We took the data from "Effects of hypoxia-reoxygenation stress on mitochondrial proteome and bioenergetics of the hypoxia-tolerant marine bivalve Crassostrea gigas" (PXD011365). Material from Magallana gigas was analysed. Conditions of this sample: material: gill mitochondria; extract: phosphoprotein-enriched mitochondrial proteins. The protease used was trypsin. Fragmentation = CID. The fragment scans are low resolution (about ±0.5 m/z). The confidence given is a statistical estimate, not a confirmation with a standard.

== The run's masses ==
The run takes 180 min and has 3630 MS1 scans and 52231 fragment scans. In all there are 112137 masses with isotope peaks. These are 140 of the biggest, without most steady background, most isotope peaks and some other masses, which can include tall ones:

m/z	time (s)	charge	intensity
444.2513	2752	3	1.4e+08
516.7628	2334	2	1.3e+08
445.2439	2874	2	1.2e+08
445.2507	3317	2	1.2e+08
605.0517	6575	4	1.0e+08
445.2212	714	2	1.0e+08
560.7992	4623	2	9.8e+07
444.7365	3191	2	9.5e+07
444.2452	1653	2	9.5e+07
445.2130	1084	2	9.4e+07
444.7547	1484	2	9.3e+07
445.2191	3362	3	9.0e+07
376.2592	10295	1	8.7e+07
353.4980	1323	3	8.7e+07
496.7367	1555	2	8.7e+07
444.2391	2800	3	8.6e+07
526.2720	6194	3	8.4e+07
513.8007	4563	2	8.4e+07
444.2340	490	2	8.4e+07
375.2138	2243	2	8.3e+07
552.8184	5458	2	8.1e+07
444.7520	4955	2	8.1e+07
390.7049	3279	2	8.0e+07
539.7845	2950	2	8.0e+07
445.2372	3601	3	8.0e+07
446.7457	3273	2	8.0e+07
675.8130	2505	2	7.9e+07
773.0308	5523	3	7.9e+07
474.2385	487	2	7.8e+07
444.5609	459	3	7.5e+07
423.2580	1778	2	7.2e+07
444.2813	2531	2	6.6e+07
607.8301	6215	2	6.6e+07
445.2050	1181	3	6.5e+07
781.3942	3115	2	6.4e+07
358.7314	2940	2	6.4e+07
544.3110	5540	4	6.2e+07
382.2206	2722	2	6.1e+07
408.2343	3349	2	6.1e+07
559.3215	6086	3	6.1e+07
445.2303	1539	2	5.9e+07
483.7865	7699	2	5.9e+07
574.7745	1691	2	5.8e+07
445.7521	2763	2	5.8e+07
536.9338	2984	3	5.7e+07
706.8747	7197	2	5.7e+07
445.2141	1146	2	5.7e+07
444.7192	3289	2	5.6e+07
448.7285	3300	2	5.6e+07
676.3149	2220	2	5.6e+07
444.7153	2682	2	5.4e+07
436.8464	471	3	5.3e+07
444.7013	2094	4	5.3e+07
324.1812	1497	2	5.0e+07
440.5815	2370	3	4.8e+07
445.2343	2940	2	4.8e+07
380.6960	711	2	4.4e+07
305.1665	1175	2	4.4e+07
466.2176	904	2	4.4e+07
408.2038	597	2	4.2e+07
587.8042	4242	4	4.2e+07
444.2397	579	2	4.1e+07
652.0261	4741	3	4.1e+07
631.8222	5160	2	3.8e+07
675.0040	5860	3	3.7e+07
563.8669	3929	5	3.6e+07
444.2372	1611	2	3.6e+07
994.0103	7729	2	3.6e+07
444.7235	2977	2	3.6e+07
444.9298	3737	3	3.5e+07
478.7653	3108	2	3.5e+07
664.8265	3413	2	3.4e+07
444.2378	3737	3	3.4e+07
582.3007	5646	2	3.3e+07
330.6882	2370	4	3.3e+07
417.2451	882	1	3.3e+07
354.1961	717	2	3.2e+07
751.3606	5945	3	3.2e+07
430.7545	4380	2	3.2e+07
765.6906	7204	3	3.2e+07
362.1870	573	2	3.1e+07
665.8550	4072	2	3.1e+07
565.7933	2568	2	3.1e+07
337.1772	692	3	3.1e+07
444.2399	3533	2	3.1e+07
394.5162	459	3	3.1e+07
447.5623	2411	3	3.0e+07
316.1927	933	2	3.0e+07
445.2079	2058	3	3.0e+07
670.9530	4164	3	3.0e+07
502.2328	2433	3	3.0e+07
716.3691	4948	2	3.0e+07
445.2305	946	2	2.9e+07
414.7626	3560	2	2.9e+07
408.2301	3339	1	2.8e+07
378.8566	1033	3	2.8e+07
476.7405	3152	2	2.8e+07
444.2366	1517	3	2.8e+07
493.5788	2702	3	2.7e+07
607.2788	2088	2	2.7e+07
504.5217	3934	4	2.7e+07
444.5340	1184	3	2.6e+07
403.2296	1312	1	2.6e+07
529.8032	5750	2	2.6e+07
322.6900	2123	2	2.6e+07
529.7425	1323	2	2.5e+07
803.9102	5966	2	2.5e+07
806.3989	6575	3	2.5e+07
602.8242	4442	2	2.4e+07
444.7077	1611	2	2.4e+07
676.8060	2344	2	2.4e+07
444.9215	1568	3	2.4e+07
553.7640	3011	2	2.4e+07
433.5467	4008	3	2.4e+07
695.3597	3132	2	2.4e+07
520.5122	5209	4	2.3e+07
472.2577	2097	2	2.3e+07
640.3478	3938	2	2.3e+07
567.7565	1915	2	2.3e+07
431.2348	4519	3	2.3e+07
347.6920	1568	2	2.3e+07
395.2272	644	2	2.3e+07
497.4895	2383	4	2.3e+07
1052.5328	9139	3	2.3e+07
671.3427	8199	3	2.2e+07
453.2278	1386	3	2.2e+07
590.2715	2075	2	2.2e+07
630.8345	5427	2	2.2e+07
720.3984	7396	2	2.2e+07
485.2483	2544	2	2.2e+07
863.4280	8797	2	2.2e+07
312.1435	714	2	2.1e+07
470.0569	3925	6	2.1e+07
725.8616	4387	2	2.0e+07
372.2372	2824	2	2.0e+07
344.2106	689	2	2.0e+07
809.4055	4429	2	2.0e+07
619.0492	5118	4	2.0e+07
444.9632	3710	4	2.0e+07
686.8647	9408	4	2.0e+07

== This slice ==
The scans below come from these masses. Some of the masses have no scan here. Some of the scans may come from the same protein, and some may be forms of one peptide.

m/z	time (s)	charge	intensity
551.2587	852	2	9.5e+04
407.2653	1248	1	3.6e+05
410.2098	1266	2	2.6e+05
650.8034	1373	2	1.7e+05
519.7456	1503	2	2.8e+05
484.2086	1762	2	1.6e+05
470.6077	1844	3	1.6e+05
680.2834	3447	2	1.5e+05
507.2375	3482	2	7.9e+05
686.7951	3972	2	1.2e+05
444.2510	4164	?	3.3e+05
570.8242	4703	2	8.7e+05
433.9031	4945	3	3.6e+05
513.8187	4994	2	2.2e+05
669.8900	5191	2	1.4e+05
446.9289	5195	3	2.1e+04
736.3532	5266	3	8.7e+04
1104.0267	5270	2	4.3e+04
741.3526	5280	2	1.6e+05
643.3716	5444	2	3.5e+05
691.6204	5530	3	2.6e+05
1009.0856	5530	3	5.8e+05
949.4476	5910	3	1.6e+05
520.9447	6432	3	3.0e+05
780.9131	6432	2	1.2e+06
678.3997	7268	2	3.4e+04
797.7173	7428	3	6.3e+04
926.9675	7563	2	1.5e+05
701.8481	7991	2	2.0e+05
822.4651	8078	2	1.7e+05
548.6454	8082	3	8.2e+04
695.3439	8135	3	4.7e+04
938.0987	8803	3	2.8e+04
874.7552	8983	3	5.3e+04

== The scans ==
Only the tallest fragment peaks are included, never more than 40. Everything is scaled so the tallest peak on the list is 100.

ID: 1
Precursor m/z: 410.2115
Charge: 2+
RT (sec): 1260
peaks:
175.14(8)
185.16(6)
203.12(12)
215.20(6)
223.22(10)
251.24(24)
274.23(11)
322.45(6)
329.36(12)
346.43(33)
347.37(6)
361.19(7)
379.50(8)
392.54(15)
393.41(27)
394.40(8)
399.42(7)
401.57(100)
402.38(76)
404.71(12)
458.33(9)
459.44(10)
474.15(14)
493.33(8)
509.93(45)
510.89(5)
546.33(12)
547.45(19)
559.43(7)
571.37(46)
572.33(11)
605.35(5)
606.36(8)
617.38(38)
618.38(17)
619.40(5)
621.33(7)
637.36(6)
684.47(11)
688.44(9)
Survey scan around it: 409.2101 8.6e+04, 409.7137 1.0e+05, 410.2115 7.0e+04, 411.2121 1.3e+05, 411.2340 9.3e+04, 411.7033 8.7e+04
Peptide candidates:
- MAASLGNR [99%]
Source protein: Amine oxidase (A0A8W8I352, Magallana gigas)
Identified fragments: 401.57 = precursor-18(2+), 617.38 = y6, 618.38 = y6 iso1, 474.15 = b5, 546.33 = y5, 203.12 = b2, 274.23 = b3, 459.44 = y4, 688.44 = y7, 361.19 = b4, 185.16 = b2-18

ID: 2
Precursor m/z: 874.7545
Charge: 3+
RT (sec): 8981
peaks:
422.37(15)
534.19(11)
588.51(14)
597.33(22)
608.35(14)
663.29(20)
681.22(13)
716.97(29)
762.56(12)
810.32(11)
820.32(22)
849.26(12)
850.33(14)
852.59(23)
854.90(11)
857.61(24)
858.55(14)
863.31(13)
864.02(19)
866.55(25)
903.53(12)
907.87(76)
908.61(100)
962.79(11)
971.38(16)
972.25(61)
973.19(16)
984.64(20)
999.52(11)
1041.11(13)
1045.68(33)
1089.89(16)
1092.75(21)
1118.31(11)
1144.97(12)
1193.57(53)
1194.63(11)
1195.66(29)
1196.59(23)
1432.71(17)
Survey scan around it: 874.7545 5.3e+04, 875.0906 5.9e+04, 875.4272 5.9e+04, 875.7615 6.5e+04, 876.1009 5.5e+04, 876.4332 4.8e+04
Peptide candidates:
- [+42.0106]-MESGSFQPGTGVAPATLVELSVSC[+57.0215]R [90%]
Source protein: Copine-8 (CGI_10026413, K1RJI9, Magallana gigas)
Identified fragments: 907.87 = y18(2+), 663.29 = b6-18, 971.38 = y19(2+), 422.37 = y3, 850.33 = y7, 608.35 = y5, 681.22 = b6, 1144.97 = b23(2+), 534.19 = b5

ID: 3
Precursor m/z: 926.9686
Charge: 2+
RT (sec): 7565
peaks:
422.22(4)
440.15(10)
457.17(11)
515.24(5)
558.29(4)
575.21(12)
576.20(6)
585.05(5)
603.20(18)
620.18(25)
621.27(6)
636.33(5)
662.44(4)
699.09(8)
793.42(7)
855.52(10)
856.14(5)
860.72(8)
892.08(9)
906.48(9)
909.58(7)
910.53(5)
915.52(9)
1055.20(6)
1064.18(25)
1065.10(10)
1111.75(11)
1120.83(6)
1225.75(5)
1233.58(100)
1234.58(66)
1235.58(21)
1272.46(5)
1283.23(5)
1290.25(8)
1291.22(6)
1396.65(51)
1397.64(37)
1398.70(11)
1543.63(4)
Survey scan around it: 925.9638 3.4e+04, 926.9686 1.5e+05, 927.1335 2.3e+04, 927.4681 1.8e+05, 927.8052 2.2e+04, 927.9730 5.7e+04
Peptide candidates:
- GGENVYPTEIEQLIYK [90%]
Source protein: Medium-chain acyl-CoA ligase ACSF2, mitochondrial (CGI_10015331, K1R4C4, Magallana gigas)
Identified fragments: 1233.58 = y10, 1234.58 = y10 iso1, 1396.65 = y11, 1397.64 = y11 iso1, 620.18 = b6, 603.20 = b6-17, 457.17 = b5, 440.15 = b5-17, 906.48 = y7, 793.42 = y6, 621.27 = b6 iso1, 1543.63 = b14

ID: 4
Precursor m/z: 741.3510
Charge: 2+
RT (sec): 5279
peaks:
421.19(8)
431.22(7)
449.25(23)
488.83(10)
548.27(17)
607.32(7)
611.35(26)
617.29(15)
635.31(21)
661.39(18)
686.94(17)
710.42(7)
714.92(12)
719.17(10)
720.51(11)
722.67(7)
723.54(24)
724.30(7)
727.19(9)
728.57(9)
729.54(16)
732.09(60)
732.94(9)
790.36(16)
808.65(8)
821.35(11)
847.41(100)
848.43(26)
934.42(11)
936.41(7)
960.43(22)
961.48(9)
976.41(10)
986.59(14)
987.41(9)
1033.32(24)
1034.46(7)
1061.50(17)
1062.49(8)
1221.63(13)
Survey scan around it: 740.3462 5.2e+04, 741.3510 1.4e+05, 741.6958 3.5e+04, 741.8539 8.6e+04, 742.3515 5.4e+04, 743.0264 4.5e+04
Peptide candidates:
- MEC[+57.0215]TLGEIVSAGSK [99%]
Source protein: Copine-8 (CGI_10026413, K1RJI9, Magallana gigas)
Identified fragments: 847.41 = y9, 732.09 = precursor-18(2+), 848.43 = y9 iso1, 611.35 = y12(2+), 1033.32 = b9, 449.25 = y5, 960.43 = y10, 635.31 = b5, 661.39 = y7, 548.27 = y6, 1061.50 = y11, 790.36 = y8, 617.29 = b5-18, 1221.63 = y12, 934.42 = b8, 821.35 = b7, 961.48 = y10 iso1, 421.19 = b3, 1062.49 = y11 iso1, 1034.46 = b9 iso1, 431.22 = y5-18, 607.32 = a5

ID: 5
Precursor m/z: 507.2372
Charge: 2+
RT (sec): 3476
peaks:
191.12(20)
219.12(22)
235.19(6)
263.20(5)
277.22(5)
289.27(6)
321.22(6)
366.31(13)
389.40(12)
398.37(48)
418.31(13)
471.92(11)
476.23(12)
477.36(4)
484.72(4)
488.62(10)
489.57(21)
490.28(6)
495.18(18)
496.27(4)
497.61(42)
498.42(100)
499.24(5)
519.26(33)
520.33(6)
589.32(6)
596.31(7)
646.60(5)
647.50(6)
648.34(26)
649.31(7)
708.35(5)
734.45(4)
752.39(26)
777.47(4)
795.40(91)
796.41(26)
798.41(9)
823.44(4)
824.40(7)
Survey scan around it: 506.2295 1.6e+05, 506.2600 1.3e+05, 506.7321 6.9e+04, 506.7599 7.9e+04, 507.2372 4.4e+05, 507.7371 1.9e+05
Peptide candidates:
- AFFETENR [99%]
Source protein: Eukaryotic peptide chain release factor GTP-binding subunit ERF3B (CGI_10011160, K1RCY7, Magallana gigas)
Identified fragments: 498.42 = precursor-18(2+), 795.40 = y6, 398.37 = y6(2+), 519.26 = y4, 648.34 = y5, 796.41 = y6 iso1, 219.12 = b2, 191.12 = a2, 495.18 = b4, 366.31 = b3, 418.31 = y3, 389.40 = y6-18(2+), 471.92 = y7(2+), 649.31 = y5 iso1, 596.31 = b5, 520.33 = y4 iso1, 289.27 = y2, 708.35 = b6-17, 496.27 = b4 iso1, 777.47 = y6-18

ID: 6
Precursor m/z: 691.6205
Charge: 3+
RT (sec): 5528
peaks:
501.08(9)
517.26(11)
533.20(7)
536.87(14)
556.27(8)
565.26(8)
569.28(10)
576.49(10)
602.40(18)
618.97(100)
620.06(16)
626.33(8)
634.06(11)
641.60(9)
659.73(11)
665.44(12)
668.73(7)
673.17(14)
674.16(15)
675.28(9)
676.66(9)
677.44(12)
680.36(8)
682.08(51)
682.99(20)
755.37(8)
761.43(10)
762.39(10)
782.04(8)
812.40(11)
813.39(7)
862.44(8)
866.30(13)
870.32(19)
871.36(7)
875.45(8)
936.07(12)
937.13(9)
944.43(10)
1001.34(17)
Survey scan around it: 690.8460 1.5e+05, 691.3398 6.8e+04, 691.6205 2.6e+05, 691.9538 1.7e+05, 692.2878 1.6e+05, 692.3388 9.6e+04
Peptide candidates:
- WYHTGDIAQMDEDGFC[+57.0215]K [90%]
Source protein: Medium-chain acyl-CoA ligase ACSF2, mitochondrial (CGI_10015331, K1R4C4, Magallana gigas)
Identified fragments: 870.32 = y7, 602.40 = b10(2+), 1001.34 = y8, 536.87 = b9(2+), 659.73 = b11(2+), 944.43 = b8, 501.08 = y8(2+), 626.33 = y5, 755.37 = y6, 862.44 = y15(2+), 782.04 = b13(2+), 565.26 = y9(2+), 871.36 = y7 iso1

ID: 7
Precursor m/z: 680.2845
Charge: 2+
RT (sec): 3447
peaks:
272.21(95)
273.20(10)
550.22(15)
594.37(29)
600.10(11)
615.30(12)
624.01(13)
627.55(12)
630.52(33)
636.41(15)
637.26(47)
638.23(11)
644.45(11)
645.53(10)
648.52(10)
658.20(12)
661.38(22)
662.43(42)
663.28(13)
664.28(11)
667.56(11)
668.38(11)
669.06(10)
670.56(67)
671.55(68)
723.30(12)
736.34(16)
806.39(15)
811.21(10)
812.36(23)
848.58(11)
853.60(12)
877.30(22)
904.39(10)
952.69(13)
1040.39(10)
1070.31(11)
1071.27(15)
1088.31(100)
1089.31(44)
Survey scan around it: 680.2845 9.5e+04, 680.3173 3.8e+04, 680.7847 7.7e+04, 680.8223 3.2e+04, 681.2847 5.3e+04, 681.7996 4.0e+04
Peptide candidates:
- FSDNC[+57.0215]VSYDPR [90%]
Source protein: VWFA domain-containing protein (A0A8W8JZU7, Magallana gigas)
Identified fragments: 1088.31 = b9, 272.21 = y2, 671.55 = precursor-18(2+), 637.26 = y5, 1089.31 = b9 iso1, 736.34 = y6, 1071.27 = b9-17, 550.22 = y4, 624.01 = b5, 723.30 = b6, 638.23 = y5 iso1, 1070.31 = b9-18

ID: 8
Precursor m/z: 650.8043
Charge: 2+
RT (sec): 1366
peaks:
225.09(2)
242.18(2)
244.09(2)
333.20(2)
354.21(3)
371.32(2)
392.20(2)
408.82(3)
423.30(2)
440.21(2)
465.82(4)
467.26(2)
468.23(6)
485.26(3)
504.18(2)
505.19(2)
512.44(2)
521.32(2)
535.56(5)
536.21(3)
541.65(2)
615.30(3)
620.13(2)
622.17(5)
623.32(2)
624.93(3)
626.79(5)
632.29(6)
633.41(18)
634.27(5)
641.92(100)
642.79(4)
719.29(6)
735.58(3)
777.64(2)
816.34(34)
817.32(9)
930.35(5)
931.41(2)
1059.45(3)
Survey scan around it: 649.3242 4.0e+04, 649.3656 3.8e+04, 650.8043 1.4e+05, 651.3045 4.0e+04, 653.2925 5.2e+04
Peptide candidates:
- QLENPPSSDGEK [99%]
Source protein: a variant or close relative of Novel STAND NTPase 3 domain-containing protein (CGI_10026128, K1QTJ2, Magallana gigas)
Identified fragments: 641.92 = precursor-18(2+), 816.34 = y8, 817.32 = y8 iso1, 468.23 = b4-17, 719.29 = y7, 930.35 = y9, 622.17 = y6, 465.82 = y9(2+), 1059.45 = y10, 408.82 = y8(2+), 485.26 = b4, 354.21 = b3-17, 931.41 = y9 iso1, 333.20 = y3, 225.09 = b2-17, 623.32 = y6 iso1

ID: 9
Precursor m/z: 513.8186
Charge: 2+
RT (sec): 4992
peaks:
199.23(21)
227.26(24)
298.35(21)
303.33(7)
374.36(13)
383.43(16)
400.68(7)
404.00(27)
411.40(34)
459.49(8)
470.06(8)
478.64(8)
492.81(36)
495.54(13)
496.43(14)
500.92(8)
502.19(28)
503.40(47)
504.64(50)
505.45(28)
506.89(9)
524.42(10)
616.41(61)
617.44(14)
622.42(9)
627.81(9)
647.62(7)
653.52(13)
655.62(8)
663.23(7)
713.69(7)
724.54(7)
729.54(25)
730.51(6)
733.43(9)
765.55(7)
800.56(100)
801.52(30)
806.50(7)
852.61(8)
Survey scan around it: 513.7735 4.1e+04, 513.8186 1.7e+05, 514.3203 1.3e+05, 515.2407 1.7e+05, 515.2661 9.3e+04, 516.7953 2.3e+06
Peptide candidates:
- LIAILEAQR [99%]
Source protein: Rho GTPase-activating protein 17 (CGI_10027308, K1RNK8, Magallana gigas)
Identified fragments: 800.56 = y7, 616.41 = y5, 504.64 = precursor-18(2+), 503.40 = y4, 411.40 = b4, 801.52 = y7 iso1, 729.54 = y6, 227.26 = b2, 298.35 = b3, 199.23 = a2, 383.43 = a4, 617.44 = y5 iso1, 374.36 = y3, 653.52 = b6, 524.42 = b5, 852.61 = b8, 303.33 = y2, 724.54 = b7, 730.51 = y6 iso1

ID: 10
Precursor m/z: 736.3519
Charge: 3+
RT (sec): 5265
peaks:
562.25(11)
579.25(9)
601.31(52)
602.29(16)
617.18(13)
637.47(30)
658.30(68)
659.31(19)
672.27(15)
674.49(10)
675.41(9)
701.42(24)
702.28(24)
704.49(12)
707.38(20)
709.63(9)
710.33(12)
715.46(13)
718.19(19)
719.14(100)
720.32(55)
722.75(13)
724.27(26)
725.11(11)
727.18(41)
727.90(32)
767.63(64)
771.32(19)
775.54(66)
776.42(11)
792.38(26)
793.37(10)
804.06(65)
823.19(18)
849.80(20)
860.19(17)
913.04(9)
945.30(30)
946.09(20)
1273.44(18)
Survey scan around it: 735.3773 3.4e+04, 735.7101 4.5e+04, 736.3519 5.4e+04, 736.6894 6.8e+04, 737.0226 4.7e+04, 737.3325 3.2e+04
Peptide candidates:
- [-17.0265]-QTQEHGPVDLGGAYIGPSQNR [90%]
Source protein: Amine oxidase (A0A8W8I352, Magallana gigas)
Identified fragments: 719.14 = b14(2+), 658.30 = y6, 775.54 = b15(2+), 804.06 = b16(2+), 601.31 = y5, 637.47 = b13(2+), 724.27 = y14(2+), 659.31 = y6 iso1, 771.32 = y7, 1273.44 = b13, 860.19 = b8, 602.29 = y5 iso1, 674.49 = y13(2+)

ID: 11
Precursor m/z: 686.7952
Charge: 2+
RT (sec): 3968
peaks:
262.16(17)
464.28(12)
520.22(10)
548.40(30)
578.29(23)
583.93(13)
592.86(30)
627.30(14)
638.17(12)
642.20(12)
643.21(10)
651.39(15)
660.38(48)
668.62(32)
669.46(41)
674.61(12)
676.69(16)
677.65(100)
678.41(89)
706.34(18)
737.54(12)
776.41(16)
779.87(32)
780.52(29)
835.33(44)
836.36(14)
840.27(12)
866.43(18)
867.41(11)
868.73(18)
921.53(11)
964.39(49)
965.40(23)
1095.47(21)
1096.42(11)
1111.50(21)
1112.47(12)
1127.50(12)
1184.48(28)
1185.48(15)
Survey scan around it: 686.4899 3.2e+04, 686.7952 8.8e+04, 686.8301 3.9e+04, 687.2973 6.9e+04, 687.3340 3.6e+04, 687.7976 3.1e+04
Peptide candidates:
- STGYEEQNWMK [99%]
Source protein: Amine oxidase (A0A8W8I352, Magallana gigas)
Identified fragments: 677.65 = precursor-18(2+), 964.39 = y7, 835.33 = y6, 592.86 = y9(2+), 1184.48 = y9, 965.40 = y7 iso1, 578.29 = y4, 1095.47 = b9, 706.34 = y5, 1185.48 = y9 iso1, 836.36 = y6 iso1, 583.93 = y9-18(2+), 464.28 = y3, 1127.50 = y8, 1096.42 = b9 iso1, 520.22 = b5-18

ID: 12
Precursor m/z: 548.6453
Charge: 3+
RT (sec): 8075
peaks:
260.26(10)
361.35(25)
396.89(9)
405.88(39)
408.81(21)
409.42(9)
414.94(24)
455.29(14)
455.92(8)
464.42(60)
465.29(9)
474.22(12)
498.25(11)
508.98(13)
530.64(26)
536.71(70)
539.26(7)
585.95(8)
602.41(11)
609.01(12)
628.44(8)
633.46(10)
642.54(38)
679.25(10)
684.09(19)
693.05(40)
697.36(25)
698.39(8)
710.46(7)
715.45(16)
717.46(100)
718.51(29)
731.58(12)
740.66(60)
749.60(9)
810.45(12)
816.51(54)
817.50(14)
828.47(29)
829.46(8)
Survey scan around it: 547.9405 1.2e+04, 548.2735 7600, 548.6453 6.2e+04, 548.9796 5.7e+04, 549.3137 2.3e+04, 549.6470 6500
Peptide candidates:
- QVAELSSLVDQLTIK [99%]
Source protein: Paramyosin (A0A8W8KVL6, Magallana gigas)
Identified fragments: 717.46 = y6, 740.66 = b14-18(2+), 464.42 = b9(2+), 816.51 = y7, 693.05 = b13(2+), 405.88 = b8-18(2+), 642.54 = b12(2+), 828.47 = b8, 718.51 = y6 iso1, 361.35 = y3, 697.36 = b7-18, 414.94 = b8(2+), 408.81 = y7(2+), 684.09 = b13-18(2+), 715.45 = b7, 455.29 = b9-18(2+), 817.50 = y7 iso1, 508.98 = y9(2+), 609.01 = y11(2+), 474.22 = y4, 810.45 = b8-18, 602.41 = y5, 633.46 = b12-18(2+), 260.26 = y2, 749.60 = b14(2+) or y14-18(2+), 628.44 = b6, 585.95 = b11(2+), 829.46 = b8 iso1

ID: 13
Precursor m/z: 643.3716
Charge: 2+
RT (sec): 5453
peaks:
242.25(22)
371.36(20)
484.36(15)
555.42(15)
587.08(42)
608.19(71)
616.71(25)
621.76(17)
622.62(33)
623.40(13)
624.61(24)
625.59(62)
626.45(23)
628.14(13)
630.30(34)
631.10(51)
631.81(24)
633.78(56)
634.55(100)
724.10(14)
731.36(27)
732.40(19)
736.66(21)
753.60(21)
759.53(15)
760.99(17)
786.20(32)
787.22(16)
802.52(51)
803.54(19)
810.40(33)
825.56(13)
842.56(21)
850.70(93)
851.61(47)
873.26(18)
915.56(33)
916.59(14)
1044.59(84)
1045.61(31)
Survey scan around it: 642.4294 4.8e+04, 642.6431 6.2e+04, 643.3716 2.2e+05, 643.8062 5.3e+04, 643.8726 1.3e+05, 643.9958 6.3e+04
Peptide candidates:
- IQEIATEALGLK [99%]
Source protein: Medium-chain acyl-CoA ligase ACSF2, mitochondrial (CGI_10015331, K1R4C4, Magallana gigas)
Identified fragments: 634.55 = precursor-18(2+), 1044.59 = y10, 802.52 = y8, 587.08 = y11(2+), 630.30 = y6, 915.56 = y9, 1045.61 = y10 iso1, 731.36 = y7, 242.25 = b2, 371.36 = b3, 803.54 = y8 iso1, 555.42 = b5, 484.36 = b4, 916.59 = y9 iso1

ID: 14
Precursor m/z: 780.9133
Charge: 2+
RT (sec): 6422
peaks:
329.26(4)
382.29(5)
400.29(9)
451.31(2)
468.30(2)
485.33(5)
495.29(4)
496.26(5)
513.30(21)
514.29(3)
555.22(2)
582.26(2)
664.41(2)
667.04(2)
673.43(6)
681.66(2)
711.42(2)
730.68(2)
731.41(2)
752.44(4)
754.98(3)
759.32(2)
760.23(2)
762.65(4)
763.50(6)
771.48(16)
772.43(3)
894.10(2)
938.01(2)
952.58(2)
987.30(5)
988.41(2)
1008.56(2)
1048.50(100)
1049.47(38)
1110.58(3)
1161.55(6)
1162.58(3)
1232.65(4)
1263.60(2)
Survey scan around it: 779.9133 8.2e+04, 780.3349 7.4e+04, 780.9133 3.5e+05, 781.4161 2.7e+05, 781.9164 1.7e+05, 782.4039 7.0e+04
Peptide candidates:
- SQIAIPAQGMIEFR [99%]
Source protein: Transcriptional activator protein Pur-alpha (CGI_10018991, K1RWS2, Magallana gigas)
Identified fragments: 1048.50 = y9, 1049.47 = y9 iso1, 513.30 = b5, 771.48 = precursor-18(2+), 400.29 = b4, 1161.55 = y10, 673.43 = y12(2+), 485.33 = a5, 382.29 = b4-18, 496.26 = b5-17, 1232.65 = y11, 329.26 = b3, 495.29 = b5-18, 752.44 = y6, 1162.58 = y10 iso1, 514.29 = b5 iso1, 1110.58 = b11, 582.26 = a6, 664.41 = b7-17, 451.31 = y3

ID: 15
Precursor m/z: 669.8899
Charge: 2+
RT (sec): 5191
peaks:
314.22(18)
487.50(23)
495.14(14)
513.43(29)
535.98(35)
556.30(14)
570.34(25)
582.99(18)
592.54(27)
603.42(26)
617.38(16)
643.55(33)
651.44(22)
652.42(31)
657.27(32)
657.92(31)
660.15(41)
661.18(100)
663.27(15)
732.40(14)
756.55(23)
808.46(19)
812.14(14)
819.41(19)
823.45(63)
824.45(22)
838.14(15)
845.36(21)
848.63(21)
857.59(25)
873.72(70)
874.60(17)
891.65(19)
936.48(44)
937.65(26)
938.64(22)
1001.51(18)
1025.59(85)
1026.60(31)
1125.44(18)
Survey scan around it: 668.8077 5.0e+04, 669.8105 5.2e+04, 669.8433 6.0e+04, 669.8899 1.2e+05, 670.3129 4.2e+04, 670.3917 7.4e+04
Peptide candidates:
- AGANPATIQAILAK [90%]
Source protein: Copine-8 (CGI_10026413, K1RJI9, Magallana gigas)
Identified fragments: 661.18 = precursor-18(2+), 1025.59 = y10, 643.55 = y6, 1026.60 = y10 iso1, 513.43 = y10(2+), 570.34 = y11(2+), 857.59 = y8, 756.55 = y7, 314.22 = b4

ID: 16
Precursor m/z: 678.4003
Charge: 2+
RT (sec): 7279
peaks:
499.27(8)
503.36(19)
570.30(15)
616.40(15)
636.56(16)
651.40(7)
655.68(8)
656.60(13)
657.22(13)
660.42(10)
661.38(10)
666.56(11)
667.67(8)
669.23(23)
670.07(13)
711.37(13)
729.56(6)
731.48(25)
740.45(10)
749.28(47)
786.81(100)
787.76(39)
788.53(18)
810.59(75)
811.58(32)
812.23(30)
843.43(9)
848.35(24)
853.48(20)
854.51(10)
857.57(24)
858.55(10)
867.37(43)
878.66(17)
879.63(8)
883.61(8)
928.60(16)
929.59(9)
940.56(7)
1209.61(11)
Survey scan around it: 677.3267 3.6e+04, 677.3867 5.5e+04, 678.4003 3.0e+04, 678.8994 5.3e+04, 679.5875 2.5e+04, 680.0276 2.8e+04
Peptide candidates:
- ADQLAAGLLSLGVK [99%]
Source protein: Medium-chain acyl-CoA ligase ACSF2, mitochondrial (CGI_10015331, K1R4C4, Magallana gigas)
Identified fragments: 857.57 = y9, 669.23 = precursor-18(2+), 853.48 = b9, 503.36 = y5, 928.60 = y10, 616.40 = y6, 570.30 = b6, 1209.61 = b13, 858.55 = y9 iso1, 854.51 = b9 iso1, 740.45 = b8, 929.59 = y10 iso1, 499.27 = b5, 940.56 = b10, 729.56 = y7

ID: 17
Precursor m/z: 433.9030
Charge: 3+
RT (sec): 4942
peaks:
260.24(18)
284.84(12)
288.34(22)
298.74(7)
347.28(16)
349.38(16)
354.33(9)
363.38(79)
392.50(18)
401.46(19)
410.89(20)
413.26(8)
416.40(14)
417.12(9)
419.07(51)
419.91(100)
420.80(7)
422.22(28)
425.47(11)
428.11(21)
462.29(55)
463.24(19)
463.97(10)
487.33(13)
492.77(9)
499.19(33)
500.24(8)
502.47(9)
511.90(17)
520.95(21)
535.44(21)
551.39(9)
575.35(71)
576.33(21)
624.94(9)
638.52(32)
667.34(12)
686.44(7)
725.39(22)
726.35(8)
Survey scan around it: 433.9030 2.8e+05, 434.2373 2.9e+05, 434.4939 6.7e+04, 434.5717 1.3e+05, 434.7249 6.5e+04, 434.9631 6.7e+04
Peptide candidates:
- IHFTPELSDLK [99%]
Source protein: Amine oxidase (A0A8W8I352, Magallana gigas)
Identified fragments: 419.91 = b7(2+), 363.38 = b6(2+), 575.35 = y5, 462.29 = y4, 499.19 = b4, 288.34 = y5(2+), 725.39 = b6, 576.33 = y5 iso1, 520.95 = b9(2+), 428.11 = precursor-18(3+), 410.89 = b7-18(2+), 401.46 = y7(2+), 260.24 = y2, 511.90 = b9-18(2+), 354.33 = b6-18(2+), 726.35 = b6 iso1, 500.24 = b4 iso1, 298.74 = b5(2+), 686.44 = y6-18

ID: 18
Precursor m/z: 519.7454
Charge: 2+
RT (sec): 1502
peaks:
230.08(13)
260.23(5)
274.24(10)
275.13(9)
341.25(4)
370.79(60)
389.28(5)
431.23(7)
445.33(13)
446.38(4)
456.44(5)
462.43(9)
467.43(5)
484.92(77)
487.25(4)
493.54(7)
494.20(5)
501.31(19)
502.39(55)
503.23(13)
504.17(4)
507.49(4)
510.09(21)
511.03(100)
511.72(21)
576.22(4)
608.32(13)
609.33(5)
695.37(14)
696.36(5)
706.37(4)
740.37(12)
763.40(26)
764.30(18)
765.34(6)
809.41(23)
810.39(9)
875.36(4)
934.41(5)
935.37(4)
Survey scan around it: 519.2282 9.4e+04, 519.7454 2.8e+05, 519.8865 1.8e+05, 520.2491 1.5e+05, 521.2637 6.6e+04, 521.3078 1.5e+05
Peptide candidates:
- NDNSYGQIK [99%]
Source protein: VWFA domain-containing protein (A0A8W8JZU7, Magallana gigas)
Identified fragments: 511.03 = precursor-18(2+), 809.41 = y7, 511.72 = precursor-17(2+), 695.37 = y6, 230.08 = b2, 445.33 = y4, 608.32 = y5, 810.39 = y7 iso1, 431.23 = b4, 609.33 = y5 iso1, 696.36 = y6 iso1, 260.23 = y2, 875.36 = b8-17, 576.22 = b5-18, 446.38 = y4 iso1

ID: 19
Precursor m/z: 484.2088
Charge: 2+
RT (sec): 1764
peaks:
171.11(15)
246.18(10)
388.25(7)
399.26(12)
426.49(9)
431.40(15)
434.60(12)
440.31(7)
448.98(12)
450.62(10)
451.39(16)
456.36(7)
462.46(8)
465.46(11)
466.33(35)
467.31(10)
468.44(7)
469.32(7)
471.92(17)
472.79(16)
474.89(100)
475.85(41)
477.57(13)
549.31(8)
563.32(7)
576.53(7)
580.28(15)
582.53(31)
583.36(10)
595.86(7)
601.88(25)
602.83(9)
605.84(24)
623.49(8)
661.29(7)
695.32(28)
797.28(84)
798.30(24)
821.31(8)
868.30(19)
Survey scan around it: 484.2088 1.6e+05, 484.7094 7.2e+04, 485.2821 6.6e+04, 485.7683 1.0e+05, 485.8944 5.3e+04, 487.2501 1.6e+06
Peptide candidates:
- VAGC[+57.0215]SWC[+57.0215]K [99%]
Source protein: VWFA domain-containing protein (A0A8W8JZU7, Magallana gigas)
Identified fragments: 474.89 = precursor-18(2+), 797.28 = y6, 798.30 = y6 iso1, 868.30 = y7, 580.28 = y4, 171.11 = b2, 399.26 = y6(2+), 434.60 = y7(2+), 821.31 = b7, 563.32 = y4-17, 388.25 = b4, 661.29 = b6

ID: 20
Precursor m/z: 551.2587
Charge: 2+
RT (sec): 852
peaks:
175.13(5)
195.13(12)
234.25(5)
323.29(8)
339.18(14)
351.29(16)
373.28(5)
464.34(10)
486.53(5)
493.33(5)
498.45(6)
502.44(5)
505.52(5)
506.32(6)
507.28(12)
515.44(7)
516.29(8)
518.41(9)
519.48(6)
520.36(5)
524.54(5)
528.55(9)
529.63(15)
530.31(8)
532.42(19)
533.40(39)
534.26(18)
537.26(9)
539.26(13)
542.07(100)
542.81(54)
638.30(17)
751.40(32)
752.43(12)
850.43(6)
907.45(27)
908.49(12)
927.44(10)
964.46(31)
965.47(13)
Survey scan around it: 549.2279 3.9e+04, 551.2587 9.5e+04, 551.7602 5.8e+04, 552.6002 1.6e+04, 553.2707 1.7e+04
Peptide candidates:
- HGGVLTC[+57.0215]SDR [99%]
Source protein: alpha-L-fucosidase (A0A8W8LQ33, Magallana gigas)
Identified fragments: 542.07 = precursor-18(2+), 751.40 = y6, 964.46 = y9, 907.45 = y8, 638.30 = y5, 351.29 = b4, 965.47 = y9 iso1, 908.49 = y8 iso1, 195.13 = b2, 752.43 = y6 iso1, 464.34 = b5, 927.44 = b9, 537.26 = y4, 323.29 = a4, 850.43 = y7, 175.13 = y1, 234.25 = b3-18

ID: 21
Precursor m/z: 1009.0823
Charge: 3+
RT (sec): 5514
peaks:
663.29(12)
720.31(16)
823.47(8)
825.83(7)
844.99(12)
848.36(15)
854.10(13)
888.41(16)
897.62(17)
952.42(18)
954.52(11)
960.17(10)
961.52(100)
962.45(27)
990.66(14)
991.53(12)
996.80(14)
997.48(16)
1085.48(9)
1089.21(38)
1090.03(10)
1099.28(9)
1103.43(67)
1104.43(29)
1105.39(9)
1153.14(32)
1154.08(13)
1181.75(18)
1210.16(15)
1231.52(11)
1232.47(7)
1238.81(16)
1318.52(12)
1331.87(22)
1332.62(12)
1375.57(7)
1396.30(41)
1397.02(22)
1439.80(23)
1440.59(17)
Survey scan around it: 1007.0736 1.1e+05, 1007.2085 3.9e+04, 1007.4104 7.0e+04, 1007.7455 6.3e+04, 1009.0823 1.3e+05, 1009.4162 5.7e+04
Peptide candidates:
- FRDMLC[+57.0215]EFC[+57.0215]DSSSASKPSAGAGGGGEESQ isolated at M+1 [40%]
Source protein: Transcriptional activator protein Pur-alpha (CGI_10018991, K1RWS2, Magallana gigas), if the peptide is right
Identified fragments: 961.52 = b16(2+), 1103.43 = y13, 1396.30 = b27(2+), 1089.21 = b19(2+), 1153.14 = b21(2+), 1104.43 = y13 iso1, 1439.80 = b28(2+), 1331.87 = b26(2+), 1181.75 = b22(2+) or y24(2+), 952.42 = b7, 897.62 = b15(2+), 1238.81 = b24(2+), 720.31 = y8, 888.41 = b15-18(2+) or b26(3+), 848.36 = y10, 1210.16 = b23(2+), 854.10 = b14(2+), 663.29 = y7 or b5, 1318.52 = y15, 1231.52 = y14, 960.17 = b28(3+) or y28(3+), 1085.48 = y13-18, 823.47 = b6, 1232.47 = y14 iso1, 825.83 = y19(2+)

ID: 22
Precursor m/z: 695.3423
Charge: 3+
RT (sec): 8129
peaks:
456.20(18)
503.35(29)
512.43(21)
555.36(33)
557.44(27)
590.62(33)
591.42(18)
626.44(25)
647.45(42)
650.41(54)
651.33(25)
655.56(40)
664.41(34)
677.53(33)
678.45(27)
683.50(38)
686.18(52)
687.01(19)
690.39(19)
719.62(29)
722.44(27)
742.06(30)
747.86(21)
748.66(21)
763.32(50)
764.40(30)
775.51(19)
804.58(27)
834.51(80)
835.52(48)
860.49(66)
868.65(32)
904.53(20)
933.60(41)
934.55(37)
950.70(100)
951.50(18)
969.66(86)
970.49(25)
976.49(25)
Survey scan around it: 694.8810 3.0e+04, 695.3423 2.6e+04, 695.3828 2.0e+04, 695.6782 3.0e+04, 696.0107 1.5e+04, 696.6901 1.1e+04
Peptide candidates:
- LADEMIHQLEEQGLQMAK [99%]
Source protein: PH domain-containing protein (A0A8W8HS27, Magallana gigas)
Identified fragments: 950.70 = y16(2+), 969.66 = b17(2+), 763.32 = y13(2+), 647.45 = y6, 655.56 = b11(2+), 590.62 = b10(2+) or y5, 868.65 = b15(2+), 719.62 = b12(2+), 804.58 = b14(2+), 747.86 = b13(2+), 904.53 = y8, 775.51 = y7

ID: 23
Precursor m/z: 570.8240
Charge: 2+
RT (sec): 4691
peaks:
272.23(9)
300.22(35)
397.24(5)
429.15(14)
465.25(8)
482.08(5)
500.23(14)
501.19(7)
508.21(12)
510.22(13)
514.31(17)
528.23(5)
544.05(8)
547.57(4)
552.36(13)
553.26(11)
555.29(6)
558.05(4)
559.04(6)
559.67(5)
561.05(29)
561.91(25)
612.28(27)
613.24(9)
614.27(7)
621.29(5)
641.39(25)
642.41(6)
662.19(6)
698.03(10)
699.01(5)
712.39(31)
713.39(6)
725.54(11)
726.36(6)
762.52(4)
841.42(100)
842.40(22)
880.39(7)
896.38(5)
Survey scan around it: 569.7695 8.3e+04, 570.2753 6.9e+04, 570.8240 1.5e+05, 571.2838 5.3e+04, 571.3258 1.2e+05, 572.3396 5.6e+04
Peptide candidates:
- IWEAPNVIAK [99%]
Source protein: Novel STAND NTPase 3 domain-containing protein (CGI_10026128, K1QTJ2, Magallana gigas)
Identified fragments: 841.42 = y8, 300.22 = b2, 712.39 = y7, 641.39 = y6, 842.40 = y8 iso1, 514.31 = y9(2+), 500.23 = b4, 429.15 = b3, 272.23 = a2, 713.39 = y7 iso1, 642.41 = y6 iso1, 482.08 = b4-18

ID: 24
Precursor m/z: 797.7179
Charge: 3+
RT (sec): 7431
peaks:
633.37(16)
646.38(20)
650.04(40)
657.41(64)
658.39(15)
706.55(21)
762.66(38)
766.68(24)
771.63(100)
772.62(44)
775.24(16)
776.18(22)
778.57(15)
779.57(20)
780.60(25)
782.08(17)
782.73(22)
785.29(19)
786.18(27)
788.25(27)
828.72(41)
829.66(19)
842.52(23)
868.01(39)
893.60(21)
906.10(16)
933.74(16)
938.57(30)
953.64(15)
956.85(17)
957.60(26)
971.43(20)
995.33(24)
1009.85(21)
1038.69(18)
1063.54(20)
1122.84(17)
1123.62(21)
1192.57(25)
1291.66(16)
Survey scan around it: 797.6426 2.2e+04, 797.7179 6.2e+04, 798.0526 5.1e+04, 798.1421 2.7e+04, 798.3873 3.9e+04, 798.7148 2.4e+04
Peptide candidates:
- IMQIFSDDIEVEEANPGENLK [99%]
Source protein: Eukaryotic peptide chain release factor GTP-binding subunit ERF3B (CGI_10011160, K1RCY7, Magallana gigas)
Identified fragments: 771.63 = y7, 657.41 = y6, 772.62 = y7 iso1, 868.01 = b15(2+), 1192.57 = b10, 842.52 = y8, 1009.85 = b18(2+) or y18(2+), 1063.54 = b9, 646.38 = b11(2+), 971.43 = y9, 1291.66 = b11, 633.37 = b5, 658.39 = y6 iso1, 953.64 = y17(2+)

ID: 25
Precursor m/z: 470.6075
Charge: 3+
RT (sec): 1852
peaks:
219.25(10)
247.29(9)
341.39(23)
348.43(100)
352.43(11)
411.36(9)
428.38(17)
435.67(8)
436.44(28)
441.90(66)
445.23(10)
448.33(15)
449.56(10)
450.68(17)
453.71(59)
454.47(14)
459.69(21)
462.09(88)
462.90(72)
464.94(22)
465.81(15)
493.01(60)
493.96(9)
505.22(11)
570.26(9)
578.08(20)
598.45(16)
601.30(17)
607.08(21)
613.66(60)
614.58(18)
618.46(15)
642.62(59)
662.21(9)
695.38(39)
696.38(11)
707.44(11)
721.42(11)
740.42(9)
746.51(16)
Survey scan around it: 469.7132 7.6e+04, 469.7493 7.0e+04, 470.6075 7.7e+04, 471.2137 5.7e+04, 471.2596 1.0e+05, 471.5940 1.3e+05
Peptide candidates: no peptide assigned

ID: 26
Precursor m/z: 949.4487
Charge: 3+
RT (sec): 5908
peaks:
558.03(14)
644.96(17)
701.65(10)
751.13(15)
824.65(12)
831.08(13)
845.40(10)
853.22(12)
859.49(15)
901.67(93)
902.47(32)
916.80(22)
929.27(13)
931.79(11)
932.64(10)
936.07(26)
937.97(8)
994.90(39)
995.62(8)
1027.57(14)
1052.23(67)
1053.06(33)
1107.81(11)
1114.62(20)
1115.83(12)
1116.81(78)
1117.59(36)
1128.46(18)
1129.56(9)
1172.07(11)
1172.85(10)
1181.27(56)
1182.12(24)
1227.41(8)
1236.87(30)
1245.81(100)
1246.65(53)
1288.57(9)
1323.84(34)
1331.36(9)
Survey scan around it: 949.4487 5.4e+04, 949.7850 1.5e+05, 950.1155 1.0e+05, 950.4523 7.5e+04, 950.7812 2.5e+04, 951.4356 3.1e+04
Peptide candidates:
- VTGVEEEDVSPGFVLC[+57.0215]PSNSLC[+71.0371]HTAK [65%]
Source protein: Eukaryotic peptide chain release factor GTP-binding subunit ERF3B (CGI_10011160, K1RCY7, Magallana gigas), if the peptide is right
Identified fragments: 1245.81 = y22(2+), 901.67 = y16(2+), 1116.81 = y20(2+), 1052.23 = y19(2+), 1181.27 = y21(2+), 994.90 = y18(2+), 1323.84 = y24(2+), 936.07 = y17-18(2+), 916.80 = y25(3+), 1114.62 = a11, 1128.46 = y10, 644.96 = y11(2+), 751.13 = y13(2+), 859.49 = b8, 1027.57 = b10-18, 824.65 = y14(2+), 853.22 = y15(2+), 1172.07 = y21-18(2+), 701.65 = y12(2+) or y19(3+), 1129.56 = y10 iso1, 1288.57 = y11

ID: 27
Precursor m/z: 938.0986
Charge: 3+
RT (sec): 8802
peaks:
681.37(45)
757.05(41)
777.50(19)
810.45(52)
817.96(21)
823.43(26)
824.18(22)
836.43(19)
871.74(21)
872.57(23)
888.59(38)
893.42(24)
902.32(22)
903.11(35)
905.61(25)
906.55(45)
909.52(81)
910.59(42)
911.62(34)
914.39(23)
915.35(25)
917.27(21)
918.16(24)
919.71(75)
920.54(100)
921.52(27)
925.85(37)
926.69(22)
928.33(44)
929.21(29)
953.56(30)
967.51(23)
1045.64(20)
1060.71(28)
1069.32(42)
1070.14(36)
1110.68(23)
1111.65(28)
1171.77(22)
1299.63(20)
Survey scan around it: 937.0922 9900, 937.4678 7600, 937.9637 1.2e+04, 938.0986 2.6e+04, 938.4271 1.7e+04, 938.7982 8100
Peptide candidates:
- ETQTDVTMYTEYLNNVVEYQTNR isolated at M+1 [90%]
Source protein: VWFA domain-containing protein (A0A8W8JZU7, Magallana gigas)
Identified fragments: 909.52 = y7, 810.45 = y6, 906.55 = b8, 681.37 = y5, 1069.32 = y17(2+) or b9, 910.59 = y7 iso1, 757.05 = y12(2+), 953.56 = y15(2+), 1060.71 = y17-18(2+), 893.42 = b15-18(2+), 902.32 = b15(2+), 1299.63 = b11, 836.43 = b14-18(2+)

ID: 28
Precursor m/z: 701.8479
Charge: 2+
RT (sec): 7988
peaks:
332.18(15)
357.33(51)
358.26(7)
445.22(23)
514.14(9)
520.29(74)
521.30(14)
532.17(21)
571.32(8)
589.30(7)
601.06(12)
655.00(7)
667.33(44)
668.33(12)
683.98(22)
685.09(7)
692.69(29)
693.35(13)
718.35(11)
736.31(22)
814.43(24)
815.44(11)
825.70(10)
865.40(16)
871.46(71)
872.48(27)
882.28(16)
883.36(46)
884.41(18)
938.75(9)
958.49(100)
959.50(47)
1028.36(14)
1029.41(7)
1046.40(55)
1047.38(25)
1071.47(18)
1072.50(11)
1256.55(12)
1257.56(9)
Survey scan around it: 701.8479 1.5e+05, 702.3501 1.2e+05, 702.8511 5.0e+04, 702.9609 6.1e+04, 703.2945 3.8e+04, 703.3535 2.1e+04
Peptide candidates:
- SDELSGFFYPLK [99%]
Source protein: Novel STAND NTPase 3 domain-containing protein (CGI_10026128, K1QTJ2, Magallana gigas)
Identified fragments: 958.49 = y8, 520.29 = y4, 871.46 = y7, 1046.40 = b9, 357.33 = y3, 959.50 = y8 iso1, 883.36 = b8, 667.33 = y5, 692.69 = precursor-18(2+), 872.48 = y7 iso1, 1047.38 = b9 iso1, 814.43 = y6, 445.22 = b4, 736.31 = b7, 532.17 = b5, 884.41 = b8 iso1, 1071.47 = y9, 865.40 = b8-18, 332.18 = b3, 1028.36 = b9-18, 521.30 = y4 iso1, 601.06 = y10(2+), 668.33 = y5 iso1, 1256.55 = b11, 815.44 = y6 iso1, 1072.50 = y9 iso1, 718.35 = b7-18, 1257.56 = b11 iso1, 514.14 = b5-18, 571.32 = b6-18, 358.26 = y3 iso1, 589.30 = b6

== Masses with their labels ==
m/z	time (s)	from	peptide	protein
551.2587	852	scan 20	HGGVLTC[+57.0215]SDR	alpha-L-fucosidase (A0A8W8LQ33)
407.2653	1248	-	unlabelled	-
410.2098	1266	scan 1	MAASLGNR	Amine oxidase (A0A8W8I352)
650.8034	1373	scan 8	QLENPPSSDGEK	a variant or close relative of Novel STAND NTPase 3 domain-containing protein (K1QTJ2)
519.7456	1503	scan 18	NDNSYGQIK	VWFA domain-containing protein (A0A8W8JZU7)
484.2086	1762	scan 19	VAGC[+57.0215]SWC[+57.0215]K	VWFA domain-containing protein (A0A8W8JZU7)
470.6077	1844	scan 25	unlabelled	-
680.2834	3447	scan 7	FSDNC[+57.0215]VSYDPR	VWFA domain-containing protein (A0A8W8JZU7)
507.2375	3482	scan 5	AFFETENR	Eukaryotic peptide chain release factor GTP-binding subunit ERF3B (K1RCY7)
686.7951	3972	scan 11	STGYEEQNWMK	Amine oxidase (A0A8W8I352)
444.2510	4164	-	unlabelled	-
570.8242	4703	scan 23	IWEAPNVIAK	Novel STAND NTPase 3 domain-containing protein (K1QTJ2)
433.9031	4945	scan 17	IHFTPELSDLK	Amine oxidase (A0A8W8I352)
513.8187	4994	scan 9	LIAILEAQR	Rho GTPase-activating protein 17 (K1RNK8)
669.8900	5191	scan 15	AGANPATIQAILAK	Copine-8 (K1RJI9)
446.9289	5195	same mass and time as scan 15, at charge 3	AGANPATIQAILAK	Copine-8 (K1RJI9)
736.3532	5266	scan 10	[-17.0265]-QTQEHGPVDLGGAYIGPSQNR	Amine oxidase (A0A8W8I352)
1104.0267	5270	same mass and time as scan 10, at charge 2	[-17.0265]-QTQEHGPVDLGGAYIGPSQNR	Amine oxidase (A0A8W8I352)
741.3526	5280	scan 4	MEC[+57.0215]TLGEIVSAGSK	Copine-8 (K1RJI9)
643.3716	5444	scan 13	IQEIATEALGLK	Medium-chain acyl-CoA ligase ACSF2, mitochondrial (K1R4C4)
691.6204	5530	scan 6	WYHTGDIAQMDEDGFC[+57.0215]K	Medium-chain acyl-CoA ligase ACSF2, mitochondrial (K1R4C4)
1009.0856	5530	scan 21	FRDMLC[+57.0215]EFC[+57.0215]DSSSASKPSAGAGGGGEESQ isolated at M+1 (only a guess)	Transcriptional activator protein Pur-alpha (K1RWS2), if the peptide is right
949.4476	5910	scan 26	VTGVEEEDVSPGFVLC[+57.0215]PSNSLC[+71.0371]HTAK (uncertain)	Eukaryotic peptide chain release factor GTP-binding subunit ERF3B (K1RCY7), if the peptide is right
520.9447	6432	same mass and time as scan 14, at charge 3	SQIAIPAQGMIEFR	Transcriptional activator protein Pur-alpha (K1RWS2)
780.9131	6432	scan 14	SQIAIPAQGMIEFR	Transcriptional activator protein Pur-alpha (K1RWS2)
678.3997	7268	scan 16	ADQLAAGLLSLGVK	Medium-chain acyl-CoA ligase ACSF2, mitochondrial (K1R4C4)
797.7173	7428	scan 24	IMQIFSDDIEVEEANPGENLK	Eukaryotic peptide chain release factor GTP-binding subunit ERF3B (K1RCY7)
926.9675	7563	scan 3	GGENVYPTEIEQLIYK	Medium-chain acyl-CoA ligase ACSF2, mitochondrial (K1R4C4)
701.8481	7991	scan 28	SDELSGFFYPLK	Novel STAND NTPase 3 domain-containing protein (K1QTJ2)
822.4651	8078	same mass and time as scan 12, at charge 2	QVAELSSLVDQLTIK	Paramyosin (A0A8W8KVL6)
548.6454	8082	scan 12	QVAELSSLVDQLTIK	Paramyosin (A0A8W8KVL6)
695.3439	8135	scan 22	LADEMIHQLEEQGLQMAK	PH domain-containing protein (A0A8W8HS27)
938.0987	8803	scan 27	ETQTDVTMYTEYLNNVVEYQTNR isolated at M+1	VWFA domain-containing protein (A0A8W8JZU7)
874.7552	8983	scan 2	[+42.0106]-MESGSFQPGTGVAPATLVELSVSC[+57.0215]R	Copine-8 (K1RJI9)

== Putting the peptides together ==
- Scans 1, 10, 11 and 17: 4 peptides of Amine oxidase (A0A8W8I352, Magallana gigas). These scans cover residues 49-69, 224-231, 276-286 and 382-392 of its 524 residues.
- Scans 2, 4 and 15: 3 peptides of Copine-8 (CGI_10026413, K1RJI9, Magallana gigas). These scans cover residues 1-25, 107-120 and 503-516 of its 558 residues.
- Scans 3, 6, 13 and 16: 4 peptides of Medium-chain acyl-CoA ligase ACSF2, mitochondrial (CGI_10015331, K1R4C4, Magallana gigas). These scans cover residues 98-111, 473-489, 501-516 and 590-601 of its 606 residues.
- Scans 5 and 24: 2 peptides of Eukaryotic peptide chain release factor GTP-binding subunit ERF3B (CGI_10011160, K1RCY7, Magallana gigas). These scans cover residues 201-208 and 401-421 of its 555 residues. Scan 26 may belong here too.
- Scans 7, 18, 19 and 27: 4 peptides of VWFA domain-containing protein (A0A8W8JZU7, Magallana gigas). These scans cover residues 188-198, 384-392, 651-673 and 1010-1017 of its 1161 residues.
- Scans 8, 23 and 28: 3 peptides of Novel STAND NTPase 3 domain-containing protein (CGI_10026128, K1QTJ2, Magallana gigas) or of its close relatives.